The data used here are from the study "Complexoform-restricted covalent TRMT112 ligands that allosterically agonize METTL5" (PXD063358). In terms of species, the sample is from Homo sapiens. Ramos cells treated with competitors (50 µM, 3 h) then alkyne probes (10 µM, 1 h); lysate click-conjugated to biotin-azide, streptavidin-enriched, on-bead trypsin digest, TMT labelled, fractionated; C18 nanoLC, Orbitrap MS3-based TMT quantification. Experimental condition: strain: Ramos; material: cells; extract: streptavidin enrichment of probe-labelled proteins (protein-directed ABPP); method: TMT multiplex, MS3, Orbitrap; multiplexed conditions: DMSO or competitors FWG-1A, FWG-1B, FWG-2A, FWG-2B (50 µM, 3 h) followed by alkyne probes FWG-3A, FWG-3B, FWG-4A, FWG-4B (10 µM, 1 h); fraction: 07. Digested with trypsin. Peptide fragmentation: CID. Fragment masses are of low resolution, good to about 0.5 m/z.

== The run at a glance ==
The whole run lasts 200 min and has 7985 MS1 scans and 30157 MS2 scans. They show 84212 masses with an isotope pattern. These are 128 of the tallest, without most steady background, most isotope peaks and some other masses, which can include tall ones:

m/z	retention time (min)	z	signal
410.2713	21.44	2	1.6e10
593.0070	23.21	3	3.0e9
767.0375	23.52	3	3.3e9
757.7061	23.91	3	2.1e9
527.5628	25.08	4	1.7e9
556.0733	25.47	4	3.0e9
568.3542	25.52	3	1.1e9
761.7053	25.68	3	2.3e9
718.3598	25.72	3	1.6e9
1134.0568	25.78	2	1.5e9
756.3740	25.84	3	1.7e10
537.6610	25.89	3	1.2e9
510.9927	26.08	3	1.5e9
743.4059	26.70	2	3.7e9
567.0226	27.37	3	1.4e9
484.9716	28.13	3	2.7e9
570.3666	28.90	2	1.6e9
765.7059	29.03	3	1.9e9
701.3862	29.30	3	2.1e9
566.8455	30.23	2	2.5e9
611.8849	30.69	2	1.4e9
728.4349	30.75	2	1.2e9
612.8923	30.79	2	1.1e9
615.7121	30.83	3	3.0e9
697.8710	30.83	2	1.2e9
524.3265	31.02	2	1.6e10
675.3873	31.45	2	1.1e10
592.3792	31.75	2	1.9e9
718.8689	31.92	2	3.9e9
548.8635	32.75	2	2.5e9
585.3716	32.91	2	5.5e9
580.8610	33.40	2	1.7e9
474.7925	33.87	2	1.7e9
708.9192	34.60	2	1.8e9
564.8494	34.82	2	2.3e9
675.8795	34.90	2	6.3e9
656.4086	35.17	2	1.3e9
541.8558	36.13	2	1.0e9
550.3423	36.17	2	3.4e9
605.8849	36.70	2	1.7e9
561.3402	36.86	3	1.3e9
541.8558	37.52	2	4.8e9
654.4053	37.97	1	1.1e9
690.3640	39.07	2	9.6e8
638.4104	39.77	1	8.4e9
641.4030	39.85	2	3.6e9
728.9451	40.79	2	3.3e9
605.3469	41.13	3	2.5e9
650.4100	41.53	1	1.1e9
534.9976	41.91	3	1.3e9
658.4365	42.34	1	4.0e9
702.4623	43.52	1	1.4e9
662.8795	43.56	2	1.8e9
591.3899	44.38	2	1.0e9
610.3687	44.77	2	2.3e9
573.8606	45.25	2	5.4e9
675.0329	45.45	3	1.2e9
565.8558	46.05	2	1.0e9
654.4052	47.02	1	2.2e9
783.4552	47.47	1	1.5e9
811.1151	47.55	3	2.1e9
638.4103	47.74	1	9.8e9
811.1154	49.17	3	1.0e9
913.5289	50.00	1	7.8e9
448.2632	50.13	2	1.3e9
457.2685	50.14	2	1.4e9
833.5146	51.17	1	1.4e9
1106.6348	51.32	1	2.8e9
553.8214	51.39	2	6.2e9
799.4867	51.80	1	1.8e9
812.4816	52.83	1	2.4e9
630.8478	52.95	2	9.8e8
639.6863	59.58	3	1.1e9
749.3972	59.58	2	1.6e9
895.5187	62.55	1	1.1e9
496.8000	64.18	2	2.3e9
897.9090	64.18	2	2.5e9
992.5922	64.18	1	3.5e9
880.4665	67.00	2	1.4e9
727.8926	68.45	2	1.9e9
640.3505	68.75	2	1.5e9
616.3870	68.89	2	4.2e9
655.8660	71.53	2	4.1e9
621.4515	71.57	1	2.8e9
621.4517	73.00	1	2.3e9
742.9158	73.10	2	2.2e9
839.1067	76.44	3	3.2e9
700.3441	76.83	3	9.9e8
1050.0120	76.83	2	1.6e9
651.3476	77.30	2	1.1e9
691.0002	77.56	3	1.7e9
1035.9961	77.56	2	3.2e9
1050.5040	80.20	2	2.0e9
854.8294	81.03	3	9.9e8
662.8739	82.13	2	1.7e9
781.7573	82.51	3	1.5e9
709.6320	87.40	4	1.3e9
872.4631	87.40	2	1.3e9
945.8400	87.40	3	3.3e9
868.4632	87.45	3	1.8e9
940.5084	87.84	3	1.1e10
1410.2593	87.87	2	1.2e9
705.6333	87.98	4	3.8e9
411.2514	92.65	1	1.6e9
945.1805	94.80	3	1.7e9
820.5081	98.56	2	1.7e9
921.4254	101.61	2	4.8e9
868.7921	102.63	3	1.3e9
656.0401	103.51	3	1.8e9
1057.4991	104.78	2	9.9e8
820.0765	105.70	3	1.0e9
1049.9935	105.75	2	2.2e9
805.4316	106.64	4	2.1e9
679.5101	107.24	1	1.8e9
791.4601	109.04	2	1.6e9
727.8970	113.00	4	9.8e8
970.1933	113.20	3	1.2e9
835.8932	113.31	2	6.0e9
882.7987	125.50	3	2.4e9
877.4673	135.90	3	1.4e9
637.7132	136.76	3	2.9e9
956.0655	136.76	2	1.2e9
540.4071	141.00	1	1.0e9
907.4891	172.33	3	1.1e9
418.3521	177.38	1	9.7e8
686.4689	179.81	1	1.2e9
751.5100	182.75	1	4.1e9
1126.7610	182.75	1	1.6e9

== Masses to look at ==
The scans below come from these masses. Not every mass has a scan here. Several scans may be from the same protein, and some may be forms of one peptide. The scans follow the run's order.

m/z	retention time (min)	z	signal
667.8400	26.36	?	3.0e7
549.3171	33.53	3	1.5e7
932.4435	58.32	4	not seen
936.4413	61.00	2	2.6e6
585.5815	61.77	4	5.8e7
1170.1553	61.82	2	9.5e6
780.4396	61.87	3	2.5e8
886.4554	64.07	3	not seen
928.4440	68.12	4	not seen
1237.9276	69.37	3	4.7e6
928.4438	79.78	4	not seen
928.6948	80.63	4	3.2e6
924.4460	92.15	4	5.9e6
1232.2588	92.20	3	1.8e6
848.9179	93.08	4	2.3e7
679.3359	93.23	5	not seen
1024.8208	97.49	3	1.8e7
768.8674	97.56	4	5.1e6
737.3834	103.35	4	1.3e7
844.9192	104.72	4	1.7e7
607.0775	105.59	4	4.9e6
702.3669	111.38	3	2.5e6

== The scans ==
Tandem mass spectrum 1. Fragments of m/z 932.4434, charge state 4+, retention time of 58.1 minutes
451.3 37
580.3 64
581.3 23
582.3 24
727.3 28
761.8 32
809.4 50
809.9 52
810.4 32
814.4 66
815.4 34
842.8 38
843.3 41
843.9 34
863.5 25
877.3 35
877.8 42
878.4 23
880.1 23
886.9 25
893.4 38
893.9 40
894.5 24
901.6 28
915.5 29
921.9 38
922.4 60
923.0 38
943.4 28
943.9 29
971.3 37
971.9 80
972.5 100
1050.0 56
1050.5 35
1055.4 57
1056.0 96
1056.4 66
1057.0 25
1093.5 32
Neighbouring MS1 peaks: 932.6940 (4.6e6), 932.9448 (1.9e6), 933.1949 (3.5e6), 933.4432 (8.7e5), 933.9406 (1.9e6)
First choice: [+304.2071]-NSMHVDM[+15.9949]ADEAYSIGPAPSQQSYLSM[+15.9949]EK[+304.2071] - 50% / [+304.2071]-NSM[+15.9949]HVDMADEAYSIGPAPSQQSYLSM[+15.9949]EK[+304.2071] - 40%
Protein: Methylcrotonoyl-CoA carboxylase subunit alpha, mitochondrial (MCCC1, Q96RQ3)
Fragment matches (best match): y1 = 451.3 | y2 = 580.3 | y2 iso1 = 581.3 | y3 = 727.3 | y4 = 814.4 | y4 iso1 = 815.4 | b13 2+ = 886.9 | y14 2+ = 922.4 | b14 2+ = 943.4 | b15 2+ = 971.9 | b17 2+ = 1056.0

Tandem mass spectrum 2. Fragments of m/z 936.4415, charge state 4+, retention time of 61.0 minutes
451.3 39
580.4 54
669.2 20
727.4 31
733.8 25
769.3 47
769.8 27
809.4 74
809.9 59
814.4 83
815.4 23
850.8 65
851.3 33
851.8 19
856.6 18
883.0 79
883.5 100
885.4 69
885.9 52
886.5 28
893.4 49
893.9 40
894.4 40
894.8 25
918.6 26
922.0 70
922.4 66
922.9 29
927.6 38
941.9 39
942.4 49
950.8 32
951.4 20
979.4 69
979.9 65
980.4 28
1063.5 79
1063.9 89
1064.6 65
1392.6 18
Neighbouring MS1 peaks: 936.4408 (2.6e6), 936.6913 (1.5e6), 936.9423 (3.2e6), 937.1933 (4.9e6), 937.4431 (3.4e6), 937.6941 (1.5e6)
First choice: [+304.2071]-NSMHVDM[+31.9898]ADEAYSIGPAPSQQSYLSM[+15.9949]EK[+304.2071] - 30% / [+304.2071]-NSM[+31.9898]HVDMADEAYSIGPAPSQQSYLSM[+15.9949]EK[+304.2071] - 5%
Protein: Methylcrotonoyl-CoA carboxylase subunit alpha, mitochondrial (MCCC1, Q96RQ3), if the peptide is right
Fragment matches (best match): y1 = 451.3 | y2 = 580.4 | b9 2+ = 669.2 | y3 = 727.4 | b10 2+ = 733.8 | b11 2+ = 769.3 | y4 = 814.4 | y4 iso1 = 815.4 | b12 2+ = 850.8 | y13 2+ = 893.4 | y14 2+ = 922.0 | y5 = 927.6 | b14 2+ = 950.8 | b15 2+ = 979.4 | b17 2+ = 1063.9

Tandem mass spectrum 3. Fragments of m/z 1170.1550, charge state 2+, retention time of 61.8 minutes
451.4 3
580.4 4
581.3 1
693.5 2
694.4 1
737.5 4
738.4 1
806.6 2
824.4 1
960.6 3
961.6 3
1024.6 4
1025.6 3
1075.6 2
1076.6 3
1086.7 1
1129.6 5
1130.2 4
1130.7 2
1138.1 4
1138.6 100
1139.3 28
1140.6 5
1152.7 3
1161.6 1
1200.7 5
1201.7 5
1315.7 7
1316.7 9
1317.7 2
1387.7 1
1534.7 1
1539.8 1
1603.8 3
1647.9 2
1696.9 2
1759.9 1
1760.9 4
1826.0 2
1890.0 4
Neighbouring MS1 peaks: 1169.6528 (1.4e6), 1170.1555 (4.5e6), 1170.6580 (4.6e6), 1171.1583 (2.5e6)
First choice: [+304.2071]-K[+304.2071]SFNDDAM[+15.9949]LIEK[+304.2071] - 99%
Protein: Methylcrotonoyl-CoA carboxylase subunit alpha, mitochondrial (MCCC1, Q96RQ3)
Fragment matches: y1 = 451.4 | y2 = 580.4 | y2 iso1 = 581.3 | y3 = 693.5 | y3 iso1 = 694.4 | b1 = 737.5 | b1 iso1 = 738.4 | y6 = 1024.6 | b5 = 1200.7 | b5 iso1 = 1201.7 | b6 = 1315.7 | b10 = 1759.9

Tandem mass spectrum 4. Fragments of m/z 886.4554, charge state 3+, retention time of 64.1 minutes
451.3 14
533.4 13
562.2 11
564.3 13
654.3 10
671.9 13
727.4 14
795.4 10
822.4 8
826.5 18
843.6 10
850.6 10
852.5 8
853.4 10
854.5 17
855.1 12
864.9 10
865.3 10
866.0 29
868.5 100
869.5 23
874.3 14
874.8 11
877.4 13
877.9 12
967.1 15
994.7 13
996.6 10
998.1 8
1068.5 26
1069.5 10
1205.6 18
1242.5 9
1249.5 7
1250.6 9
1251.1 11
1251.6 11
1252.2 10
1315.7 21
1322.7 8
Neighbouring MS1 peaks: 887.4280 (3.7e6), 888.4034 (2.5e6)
First choice: [+304.2071]-HVEVQVFGDHHGNAVYLFER - 99%
Protein: Methylcrotonoyl-CoA carboxylase subunit alpha, mitochondrial (MCCC1, Q96RQ3)
Fragment matches: y3 = 451.3 | y4 = 564.3 | y11 2+ = 671.9 | y5 = 727.4 | b11 2+ = 795.4 | y6 = 826.5 | y17 2+ = 994.7 | b6 = 996.6 | y9 = 1068.5 | y9 iso1 = 1069.5 | y10 = 1205.6 | b9 = 1315.7

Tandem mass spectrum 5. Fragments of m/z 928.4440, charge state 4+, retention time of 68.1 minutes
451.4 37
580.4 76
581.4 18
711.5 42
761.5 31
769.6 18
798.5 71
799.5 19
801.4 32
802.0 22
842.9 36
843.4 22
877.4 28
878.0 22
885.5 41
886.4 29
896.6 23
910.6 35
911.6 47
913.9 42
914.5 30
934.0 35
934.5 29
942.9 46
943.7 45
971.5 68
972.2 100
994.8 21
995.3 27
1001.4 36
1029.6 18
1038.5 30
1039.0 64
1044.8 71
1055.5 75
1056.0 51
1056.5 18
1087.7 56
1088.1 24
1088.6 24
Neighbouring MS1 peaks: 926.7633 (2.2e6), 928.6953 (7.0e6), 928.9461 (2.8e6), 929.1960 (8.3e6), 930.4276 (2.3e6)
First choice: [+304.2071]-NSMHVDM[+15.9949]ADEAYSIGPAPSQQSYLSMEK[+304.2071] - 50% / [+304.2071]-NSM[+15.9949]HVDMADEAYSIGPAPSQQSYLSMEK[+304.2071] - 40%
Protein: Methylcrotonoyl-CoA carboxylase subunit alpha, mitochondrial (MCCC1, Q96RQ3)
Fragment matches (best match): y1 = 451.4 | y2 = 580.4 | y2 iso1 = 581.4 | y3 = 711.5 | b11 2+ = 761.5 | y4 = 798.5 | y4 iso1 = 799.5 | y11 2+ = 801.4 | b12 2+ = 842.9 | y13 2+ = 885.5 | y5 = 911.6 | y14 2+ = 913.9 | b14 2+ = 942.9 | b15 2+ = 971.5 | b17 2+ = 1055.5

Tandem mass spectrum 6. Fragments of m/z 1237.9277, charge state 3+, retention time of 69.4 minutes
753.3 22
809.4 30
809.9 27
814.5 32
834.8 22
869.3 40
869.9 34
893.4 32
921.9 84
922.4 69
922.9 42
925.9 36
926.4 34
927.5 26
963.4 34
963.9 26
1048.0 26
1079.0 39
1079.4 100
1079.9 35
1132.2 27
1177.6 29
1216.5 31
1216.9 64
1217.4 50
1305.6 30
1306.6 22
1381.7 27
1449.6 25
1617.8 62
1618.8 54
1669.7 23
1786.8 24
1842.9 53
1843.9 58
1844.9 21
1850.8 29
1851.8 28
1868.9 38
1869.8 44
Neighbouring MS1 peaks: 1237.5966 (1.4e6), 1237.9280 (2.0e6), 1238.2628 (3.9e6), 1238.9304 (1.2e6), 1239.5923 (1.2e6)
First choice: [+304.2071]-NSMHVDMADEAYSIGPAPSQQSYLSM[+15.9949]EK[+304.2071] at M+1 - 85%
Protein: Methylcrotonoyl-CoA carboxylase subunit alpha, mitochondrial (MCCC1, Q96RQ3)
Fragment matches: b11 2+ = 753.3 | y11 2+ = 809.4 | y4 = 814.5 | b12 2+ = 834.8 | y14 2+ = 921.9 | b14-H2O 2+ = 925.9 | y5 = 927.5 | b15 2+ = 963.4 | y7 = 1177.6 | b9 or y8 = 1305.6 | b24 2+ = 1449.6 | y11 = 1617.8 | y11 iso1 = 1618.8 | y14 = 1842.9 | y14 iso1 = 1843.9 | b14-H2O = 1850.8 | b14-H2O iso1 = 1851.8 | b14 = 1868.9 | b14 iso1 = 1869.8

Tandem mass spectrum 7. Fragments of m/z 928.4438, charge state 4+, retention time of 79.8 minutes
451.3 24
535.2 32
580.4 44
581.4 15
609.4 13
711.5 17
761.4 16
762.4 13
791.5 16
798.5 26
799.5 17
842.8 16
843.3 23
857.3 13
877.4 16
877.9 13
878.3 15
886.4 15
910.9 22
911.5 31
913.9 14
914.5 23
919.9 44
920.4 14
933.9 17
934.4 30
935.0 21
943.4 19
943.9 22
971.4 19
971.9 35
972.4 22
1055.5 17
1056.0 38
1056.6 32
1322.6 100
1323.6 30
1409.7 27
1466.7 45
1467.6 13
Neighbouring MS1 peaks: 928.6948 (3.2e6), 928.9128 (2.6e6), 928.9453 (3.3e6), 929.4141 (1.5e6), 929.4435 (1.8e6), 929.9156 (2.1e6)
First choice: [+304.2071]-NSMHVDM[+15.9949]ADEAYSIGPAPSQQSYLSMEK[+304.2071] - 50% / [+304.2071]-NSM[+15.9949]HVDMADEAYSIGPAPSQQSYLSMEK[+304.2071] - 40%
Protein: Methylcrotonoyl-CoA carboxylase subunit alpha, mitochondrial (MCCC1, Q96RQ3)
Fragment matches (best match): y1 = 451.3 | y2 = 580.4 | y2 iso1 = 581.4 | a3 = 609.4 | y3 = 711.5 | b11 2+ = 761.4 | y4 = 798.5 | y4 iso1 = 799.5 | b12 2+ = 843.3 | b13 2+ = 886.4 | y5 = 911.5 | y14 2+ = 914.5 | b14-H2O 2+ = 933.9 | b14 2+ = 943.4 | b15 2+ = 971.9 | b17 2+ = 1055.5

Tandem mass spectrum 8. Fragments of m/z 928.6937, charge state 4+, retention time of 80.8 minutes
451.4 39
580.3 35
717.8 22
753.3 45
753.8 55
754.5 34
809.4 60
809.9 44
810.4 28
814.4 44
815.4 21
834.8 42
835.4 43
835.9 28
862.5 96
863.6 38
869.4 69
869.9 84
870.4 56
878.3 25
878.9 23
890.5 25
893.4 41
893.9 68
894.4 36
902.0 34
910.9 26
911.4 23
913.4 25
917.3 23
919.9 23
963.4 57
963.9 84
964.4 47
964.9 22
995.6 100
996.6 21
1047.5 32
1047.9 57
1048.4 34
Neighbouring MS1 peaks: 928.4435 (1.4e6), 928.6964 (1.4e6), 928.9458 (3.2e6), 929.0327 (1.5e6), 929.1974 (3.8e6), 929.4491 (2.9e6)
First choice: [+304.2071]-NSMHVDMADEAYSIGPAPSQQSYLSM[+15.9949]EK[+304.2071] at M+1 - 80% / [+304.2071]-N[+0.9840]SMHVDMADEAYSIGPAPSQQSYLSM[+15.9949]EK[+304.2071] - 5%
Protein: Methylcrotonoyl-CoA carboxylase subunit alpha, mitochondrial (MCCC1, Q96RQ3)
Fragment matches (best match): y1 = 451.4 | y2 = 580.3 | b10 2+ or y9 2+ = 717.8 | b11 2+ = 753.3 | y4 = 814.4 | y4 iso1 = 815.4 | b12 2+ = 834.8 | b13 2+ = 878.3 | y14-NH3 2+ or y14-H2O 2+ = 913.4 | b15 2+ = 963.9 | b17 2+ = 1047.9

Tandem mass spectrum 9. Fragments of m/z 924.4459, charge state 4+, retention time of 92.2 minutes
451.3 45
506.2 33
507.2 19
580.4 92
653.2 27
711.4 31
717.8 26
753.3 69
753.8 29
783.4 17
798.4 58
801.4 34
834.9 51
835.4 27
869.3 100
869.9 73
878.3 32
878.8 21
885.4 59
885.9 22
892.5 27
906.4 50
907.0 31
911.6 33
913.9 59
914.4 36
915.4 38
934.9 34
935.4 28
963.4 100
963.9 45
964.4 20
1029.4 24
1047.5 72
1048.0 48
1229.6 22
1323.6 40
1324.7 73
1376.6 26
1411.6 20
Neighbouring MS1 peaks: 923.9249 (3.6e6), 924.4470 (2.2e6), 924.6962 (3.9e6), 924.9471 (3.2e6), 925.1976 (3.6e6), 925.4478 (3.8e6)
First choice: [+304.2071]-NSMHVDMADEAYSIGPAPSQQSYLSMEK[+304.2071] - 99%
Protein: Methylcrotonoyl-CoA carboxylase subunit alpha, mitochondrial (MCCC1, Q96RQ3)
Fragment matches: y1 = 451.3 | b2 = 506.2 | y2 = 580.4 | b9 2+ = 653.2 | y3 = 711.4 | b10 2+ = 717.8 | b11 2+ = 753.3 | y4 = 798.4 | y11 2+ = 801.4 | b12 2+ = 834.9 | b13 2+ = 878.3 | y13 2+ = 885.4 | y5 = 911.6 | y14 2+ = 913.9 | b14 2+ = 934.9 | b15 2+ = 963.4 | b17 2+ = 1047.5 | y23 2+ = 1411.6

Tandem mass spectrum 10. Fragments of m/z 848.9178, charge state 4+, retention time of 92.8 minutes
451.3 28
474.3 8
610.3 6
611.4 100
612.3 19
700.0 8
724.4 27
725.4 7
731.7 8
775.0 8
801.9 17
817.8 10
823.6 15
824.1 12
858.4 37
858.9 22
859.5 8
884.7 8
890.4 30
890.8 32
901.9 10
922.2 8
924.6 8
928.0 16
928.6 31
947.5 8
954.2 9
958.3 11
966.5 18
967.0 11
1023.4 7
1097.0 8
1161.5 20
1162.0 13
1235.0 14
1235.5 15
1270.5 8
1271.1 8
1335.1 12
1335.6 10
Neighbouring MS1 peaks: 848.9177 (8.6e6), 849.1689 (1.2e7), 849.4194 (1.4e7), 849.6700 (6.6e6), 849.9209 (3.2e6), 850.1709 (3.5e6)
First choice: [+304.2071]-TSAAQAIHPGC[+57.0215]GFLSENM[+15.9949]EFAELC[+57.0215]K[+304.2071] - 99%
Protein: Methylcrotonoyl-CoA carboxylase subunit alpha, mitochondrial (MCCC1, Q96RQ3)
Fragment matches: y1 = 451.3 | b7 2+ = 474.3 | y2 = 611.4 | y2 iso1 = 612.3 | b11 2+ = 700.0 | y3 = 724.4 | y3 iso1 = 725.4 | y9 2+ = 731.7 | b13 2+ = 801.9 | b14 2+ = 858.4 | b15 2+ = 901.9 | y5 = 924.6 | b7 = 947.5 | b16 2+ = 966.5 | b17 2+ = 1023.4 | b18 2+ = 1097.0 | b19 2+ = 1161.5 | b20 2+ = 1235.5 | b21 2+ = 1270.5 | b22 2+ = 1335.1

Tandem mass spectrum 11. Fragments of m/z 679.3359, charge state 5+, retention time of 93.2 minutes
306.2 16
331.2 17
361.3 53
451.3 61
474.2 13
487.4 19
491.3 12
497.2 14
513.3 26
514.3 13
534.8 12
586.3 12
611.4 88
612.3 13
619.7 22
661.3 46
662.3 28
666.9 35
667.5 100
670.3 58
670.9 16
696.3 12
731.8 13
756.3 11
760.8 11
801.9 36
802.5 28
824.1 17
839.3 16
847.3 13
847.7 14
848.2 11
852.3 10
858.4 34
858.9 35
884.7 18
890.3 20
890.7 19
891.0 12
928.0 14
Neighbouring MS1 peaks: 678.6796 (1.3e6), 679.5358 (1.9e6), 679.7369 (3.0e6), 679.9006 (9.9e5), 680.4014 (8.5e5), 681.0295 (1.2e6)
Same neutral mass as scan 10, in a different charge state and at about the same time. Recurring here: scan 10's b13 2+, b14 2+, y1 and y2.
First choice: [+304.2071]-TSAAQAIHPGC[+57.0215]GFLSENM[+15.9949]EFAELC[+57.0215]K[+304.2071] - 90%
Protein: Methylcrotonoyl-CoA carboxylase subunit alpha, mitochondrial (MCCC1, Q96RQ3)
Fragment matches: y2 2+ = 306.2 | y1 = 451.3 | y2 = 611.4 | y2 iso1 = 612.3 | b13 2+ = 801.9 | b14 2+ = 858.9

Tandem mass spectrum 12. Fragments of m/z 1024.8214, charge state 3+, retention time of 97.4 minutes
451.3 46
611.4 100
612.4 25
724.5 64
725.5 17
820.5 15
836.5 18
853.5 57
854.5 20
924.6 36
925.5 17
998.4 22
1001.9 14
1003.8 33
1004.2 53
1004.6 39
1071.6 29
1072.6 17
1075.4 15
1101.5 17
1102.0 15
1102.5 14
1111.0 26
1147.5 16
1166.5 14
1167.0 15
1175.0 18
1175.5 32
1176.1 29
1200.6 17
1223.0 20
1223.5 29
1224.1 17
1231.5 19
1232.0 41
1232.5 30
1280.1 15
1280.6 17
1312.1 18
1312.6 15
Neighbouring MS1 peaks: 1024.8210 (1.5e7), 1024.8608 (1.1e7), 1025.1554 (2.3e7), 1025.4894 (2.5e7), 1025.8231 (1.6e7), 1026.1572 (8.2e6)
Compared with scan 10, this peptide measures about 320.20 Da lighter. The peaks in common include scan 10's y1, y2, y3 and y5. Moved by the same mass, divided by the ion's charge: scan 10's b19 2+ to 1001.9, b20 2+ to 1075.4, b22 2+ to 1175.5.
First choice: TSAAQAIHPGC[+57.0215]GFLSENMEFAELC[+57.0215]K[+304.2071] - 90%
Protein: Methylcrotonoyl-CoA carboxylase subunit alpha, mitochondrial (MCCC1, Q96RQ3)
Fragment matches: y1 = 451.3 | y2 = 611.4 | y2 iso1 = 612.4 | y3 = 724.5 | y3 iso1 = 725.5 | y4-NH3 = 836.5 | y4 = 853.5 | y4 iso1 = 854.5 | y5 = 924.6 | y5 iso1 = 925.5 | b19 2+ = 1001.9 | y6 = 1071.6 | y6 iso1 = 1072.6 | b20 2+ = 1075.4 | b21-H2O 2+ = 1101.5 | b21 2+ = 1111.0 | y17 2+ = 1147.5 | b22 2+ = 1175.5 | y7 = 1200.6 | b23 2+ = 1232.0 | b13-H2O = 1280.6

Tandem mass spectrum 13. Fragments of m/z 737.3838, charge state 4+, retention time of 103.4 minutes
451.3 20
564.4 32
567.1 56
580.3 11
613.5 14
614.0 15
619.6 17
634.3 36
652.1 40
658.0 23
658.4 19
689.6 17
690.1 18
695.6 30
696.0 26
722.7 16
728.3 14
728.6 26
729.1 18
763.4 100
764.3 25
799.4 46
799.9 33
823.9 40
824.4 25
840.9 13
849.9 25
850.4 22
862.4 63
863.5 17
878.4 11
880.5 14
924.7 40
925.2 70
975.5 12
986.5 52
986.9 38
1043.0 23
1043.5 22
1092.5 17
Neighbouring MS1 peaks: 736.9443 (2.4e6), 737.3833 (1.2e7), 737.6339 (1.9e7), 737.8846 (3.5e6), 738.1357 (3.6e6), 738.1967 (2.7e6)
First choice: [+304.2071]-LQVEHPVTEM[+15.9949]ITGTDLVEW[+31.9898]QLR - 35%
Protein: Methylcrotonoyl-CoA carboxylase subunit alpha, mitochondrial (MCCC1, Q96RQ3), if the peptide is right
Fragment matches: y4 = 634.3 | y5 = 763.4 | y5 iso1 = 764.3 | b11 2+ = 799.4 | b12 2+ = 849.9 | y6 = 862.4 | y6 iso1 = 863.5 | b13 2+ = 878.4 | y7 = 975.5 | b15 2+ = 986.5 | b16 2+ = 1043.0 | b17 2+ = 1092.5

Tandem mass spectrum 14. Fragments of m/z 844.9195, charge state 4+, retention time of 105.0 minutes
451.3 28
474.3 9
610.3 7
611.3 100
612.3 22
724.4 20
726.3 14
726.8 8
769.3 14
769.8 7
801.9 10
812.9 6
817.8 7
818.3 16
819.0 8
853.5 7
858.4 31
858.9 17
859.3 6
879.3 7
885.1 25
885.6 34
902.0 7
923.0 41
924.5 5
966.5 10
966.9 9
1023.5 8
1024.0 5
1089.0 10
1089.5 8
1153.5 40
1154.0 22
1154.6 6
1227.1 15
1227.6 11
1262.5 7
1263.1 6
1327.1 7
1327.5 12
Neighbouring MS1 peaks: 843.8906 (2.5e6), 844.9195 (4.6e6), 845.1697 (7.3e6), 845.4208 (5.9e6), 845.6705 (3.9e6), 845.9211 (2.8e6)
Against scan 12, this peptide measures about 304.21 Da heavier. Recurring here: that scan's y1, y2, y3, y4 and y5. Shifted by that mass, divided by the ion's charge: that scan's b19 2+ to 1153.5, b20 2+ to 1227.1, b22 2+ to 1327.5.
First choice: [+304.2071]-TSAAQAIHPGC[+57.0215]GFLSENMEFAELC[+57.0215]K[+304.2071] - 99%
Protein: Methylcrotonoyl-CoA carboxylase subunit alpha, mitochondrial (MCCC1, Q96RQ3)
Fragment matches: y1 = 451.3 | b7 2+ = 474.3 | y2 = 611.3 | y2 iso1 = 612.3 | y3 = 724.4 | b13 2+ = 801.9 | y4 = 853.5 | b14 2+ = 858.4 | b15 2+ = 902.0 | y5 = 924.5 | b16 2+ = 966.5 | b17 2+ = 1023.5 | b18 2+ = 1089.0 | b19 2+ = 1153.5 | b20 2+ = 1227.1 | b21 2+ = 1262.5 | b22 2+ = 1327.5

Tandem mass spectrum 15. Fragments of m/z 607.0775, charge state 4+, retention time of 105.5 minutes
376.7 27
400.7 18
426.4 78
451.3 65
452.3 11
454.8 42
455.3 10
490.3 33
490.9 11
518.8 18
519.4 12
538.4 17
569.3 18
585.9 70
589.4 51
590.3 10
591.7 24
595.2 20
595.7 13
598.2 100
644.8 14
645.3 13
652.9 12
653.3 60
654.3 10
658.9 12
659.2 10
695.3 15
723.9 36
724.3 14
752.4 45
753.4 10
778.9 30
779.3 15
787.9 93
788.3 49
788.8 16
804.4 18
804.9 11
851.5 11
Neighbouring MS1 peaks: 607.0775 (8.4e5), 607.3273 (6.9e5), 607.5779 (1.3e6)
First choice: [+304.2071]-AVNYVGAGTVEFIM[+15.9949]DSK[+304.2071] - 99%
Protein: Methylcrotonoyl-CoA carboxylase subunit alpha, mitochondrial (MCCC1, Q96RQ3)
Fragment matches: y4 2+ = 400.7 | y1 = 451.3 | y1 iso1 = 452.3 | b8 2+ = 518.8 | y2 = 538.4 | b9 2+ = 569.3 | b3 = 589.4 | b3 iso1 = 590.3 | y8 2+ = 644.8 | y3 = 653.3 | y3 iso1 = 654.3 | y9 2+ = 695.3 | y10 2+ = 723.9 | b4 = 752.4 | b4 iso1 = 753.4 | y12 2+ = 787.9 | b13-H2O 2+ = 804.4 | b5 = 851.5

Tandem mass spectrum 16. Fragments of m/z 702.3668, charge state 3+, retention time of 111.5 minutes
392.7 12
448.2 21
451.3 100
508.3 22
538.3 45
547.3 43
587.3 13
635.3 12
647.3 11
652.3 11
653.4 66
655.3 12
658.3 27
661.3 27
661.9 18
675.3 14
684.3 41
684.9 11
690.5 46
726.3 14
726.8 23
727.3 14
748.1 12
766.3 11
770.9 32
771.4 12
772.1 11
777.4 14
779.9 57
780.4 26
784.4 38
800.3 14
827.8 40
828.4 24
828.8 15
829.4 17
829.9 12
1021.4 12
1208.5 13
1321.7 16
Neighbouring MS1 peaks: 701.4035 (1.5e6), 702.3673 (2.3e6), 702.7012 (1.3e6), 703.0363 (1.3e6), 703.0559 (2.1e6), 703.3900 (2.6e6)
Against scan 15, the neutral mass is about 320.20 Da lighter. The peaks in common include that scan's y1, y2 and y3.
First choice: AVNYVGAGTVEFIMDSK[+304.2071] - 99%
Protein: Methylcrotonoyl-CoA carboxylase subunit alpha, mitochondrial (MCCC1, Q96RQ3)
Fragment matches: y4 2+ = 392.7 | b4 = 448.2 | y1 = 451.3 | y2 = 538.3 | b5 = 547.3 | b6-NH3 or y7 2+ = 587.3 | b13-H2O 2+ = 652.3 | y3 = 653.4 | b7-NH3 = 658.3 | b13 2+ = 661.3 | b7 = 675.3 | b14 2+ = 726.8 | y4-H2O = 766.3 | y12-H2O 2+ = 770.9 | y12 2+ = 779.9 | y4 = 784.4 | b16 2+ = 827.8 | b12 = 1208.5 | b13 = 1321.7

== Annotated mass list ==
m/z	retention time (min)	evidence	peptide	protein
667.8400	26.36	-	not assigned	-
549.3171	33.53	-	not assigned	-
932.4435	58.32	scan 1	[+304.2071]-NSMHVDM[+15.9949]ADEAYSIGPAPSQQSYLSM[+15.9949]EK[+304.2071] (site uncertain)	MCCC1
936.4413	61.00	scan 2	[+304.2071]-NSMHVDM[+31.9898]ADEAYSIGPAPSQQSYLSM[+15.9949]EK[+304.2071] (only a guess)	MCCC1, if the peptide is right
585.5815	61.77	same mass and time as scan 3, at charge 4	[+304.2071]-K[+304.2071]SFNDDAM[+15.9949]LIEK[+304.2071]	MCCC1
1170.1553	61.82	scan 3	[+304.2071]-K[+304.2071]SFNDDAM[+15.9949]LIEK[+304.2071]	MCCC1
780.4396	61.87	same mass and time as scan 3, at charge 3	[+304.2071]-K[+304.2071]SFNDDAM[+15.9949]LIEK[+304.2071]	MCCC1
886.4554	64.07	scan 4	[+304.2071]-HVEVQVFGDHHGNAVYLFER	MCCC1
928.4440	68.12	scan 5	[+304.2071]-NSMHVDM[+15.9949]ADEAYSIGPAPSQQSYLSMEK[+304.2071] (site uncertain)	MCCC1
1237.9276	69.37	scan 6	[+304.2071]-NSMHVDMADEAYSIGPAPSQQSYLSM[+15.9949]EK[+304.2071] at M+1	MCCC1
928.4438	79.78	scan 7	[+304.2071]-NSMHVDM[+15.9949]ADEAYSIGPAPSQQSYLSMEK[+304.2071] (site uncertain)	MCCC1
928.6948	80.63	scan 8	[+304.2071]-NSMHVDMADEAYSIGPAPSQQSYLSM[+15.9949]EK[+304.2071] at M+1 (uncertain)	MCCC1
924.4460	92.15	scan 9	[+304.2071]-NSMHVDMADEAYSIGPAPSQQSYLSMEK[+304.2071]	MCCC1
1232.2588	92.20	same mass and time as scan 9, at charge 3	[+304.2071]-NSMHVDMADEAYSIGPAPSQQSYLSMEK[+304.2071]	MCCC1
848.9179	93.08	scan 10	[+304.2071]-TSAAQAIHPGC[+57.0215]GFLSENM[+15.9949]EFAELC[+57.0215]K[+304.2071]	MCCC1
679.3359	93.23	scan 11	[+304.2071]-TSAAQAIHPGC[+57.0215]GFLSENM[+15.9949]EFAELC[+57.0215]K[+304.2071]	MCCC1
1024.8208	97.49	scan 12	TSAAQAIHPGC[+57.0215]GFLSENMEFAELC[+57.0215]K[+304.2071]	MCCC1
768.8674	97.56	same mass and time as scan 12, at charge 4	TSAAQAIHPGC[+57.0215]GFLSENMEFAELC[+57.0215]K[+304.2071]	MCCC1
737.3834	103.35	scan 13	[+304.2071]-LQVEHPVTEM[+15.9949]ITGTDLVEW[+31.9898]QLR (only a guess)	MCCC1, if the peptide is right
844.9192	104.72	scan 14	[+304.2071]-TSAAQAIHPGC[+57.0215]GFLSENMEFAELC[+57.0215]K[+304.2071]	MCCC1
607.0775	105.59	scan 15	[+304.2071]-AVNYVGAGTVEFIM[+15.9949]DSK[+304.2071]	MCCC1
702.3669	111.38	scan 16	AVNYVGAGTVEFIMDSK[+304.2071]	MCCC1

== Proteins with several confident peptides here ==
- Scans 1, 3, 4, 5, 6, 7, 8, 9, 10, 11, 12, 14, 15 and 16: 5 peptides of Methylcrotonoyl-CoA carboxylase subunit alpha, mitochondrial (MCCC1, Q96RQ3). These scans cover residues 85-112, 119-143, 237-248, 255-274 and 312-328 of its 725 residues. Scans 2 and 13 may belong here too.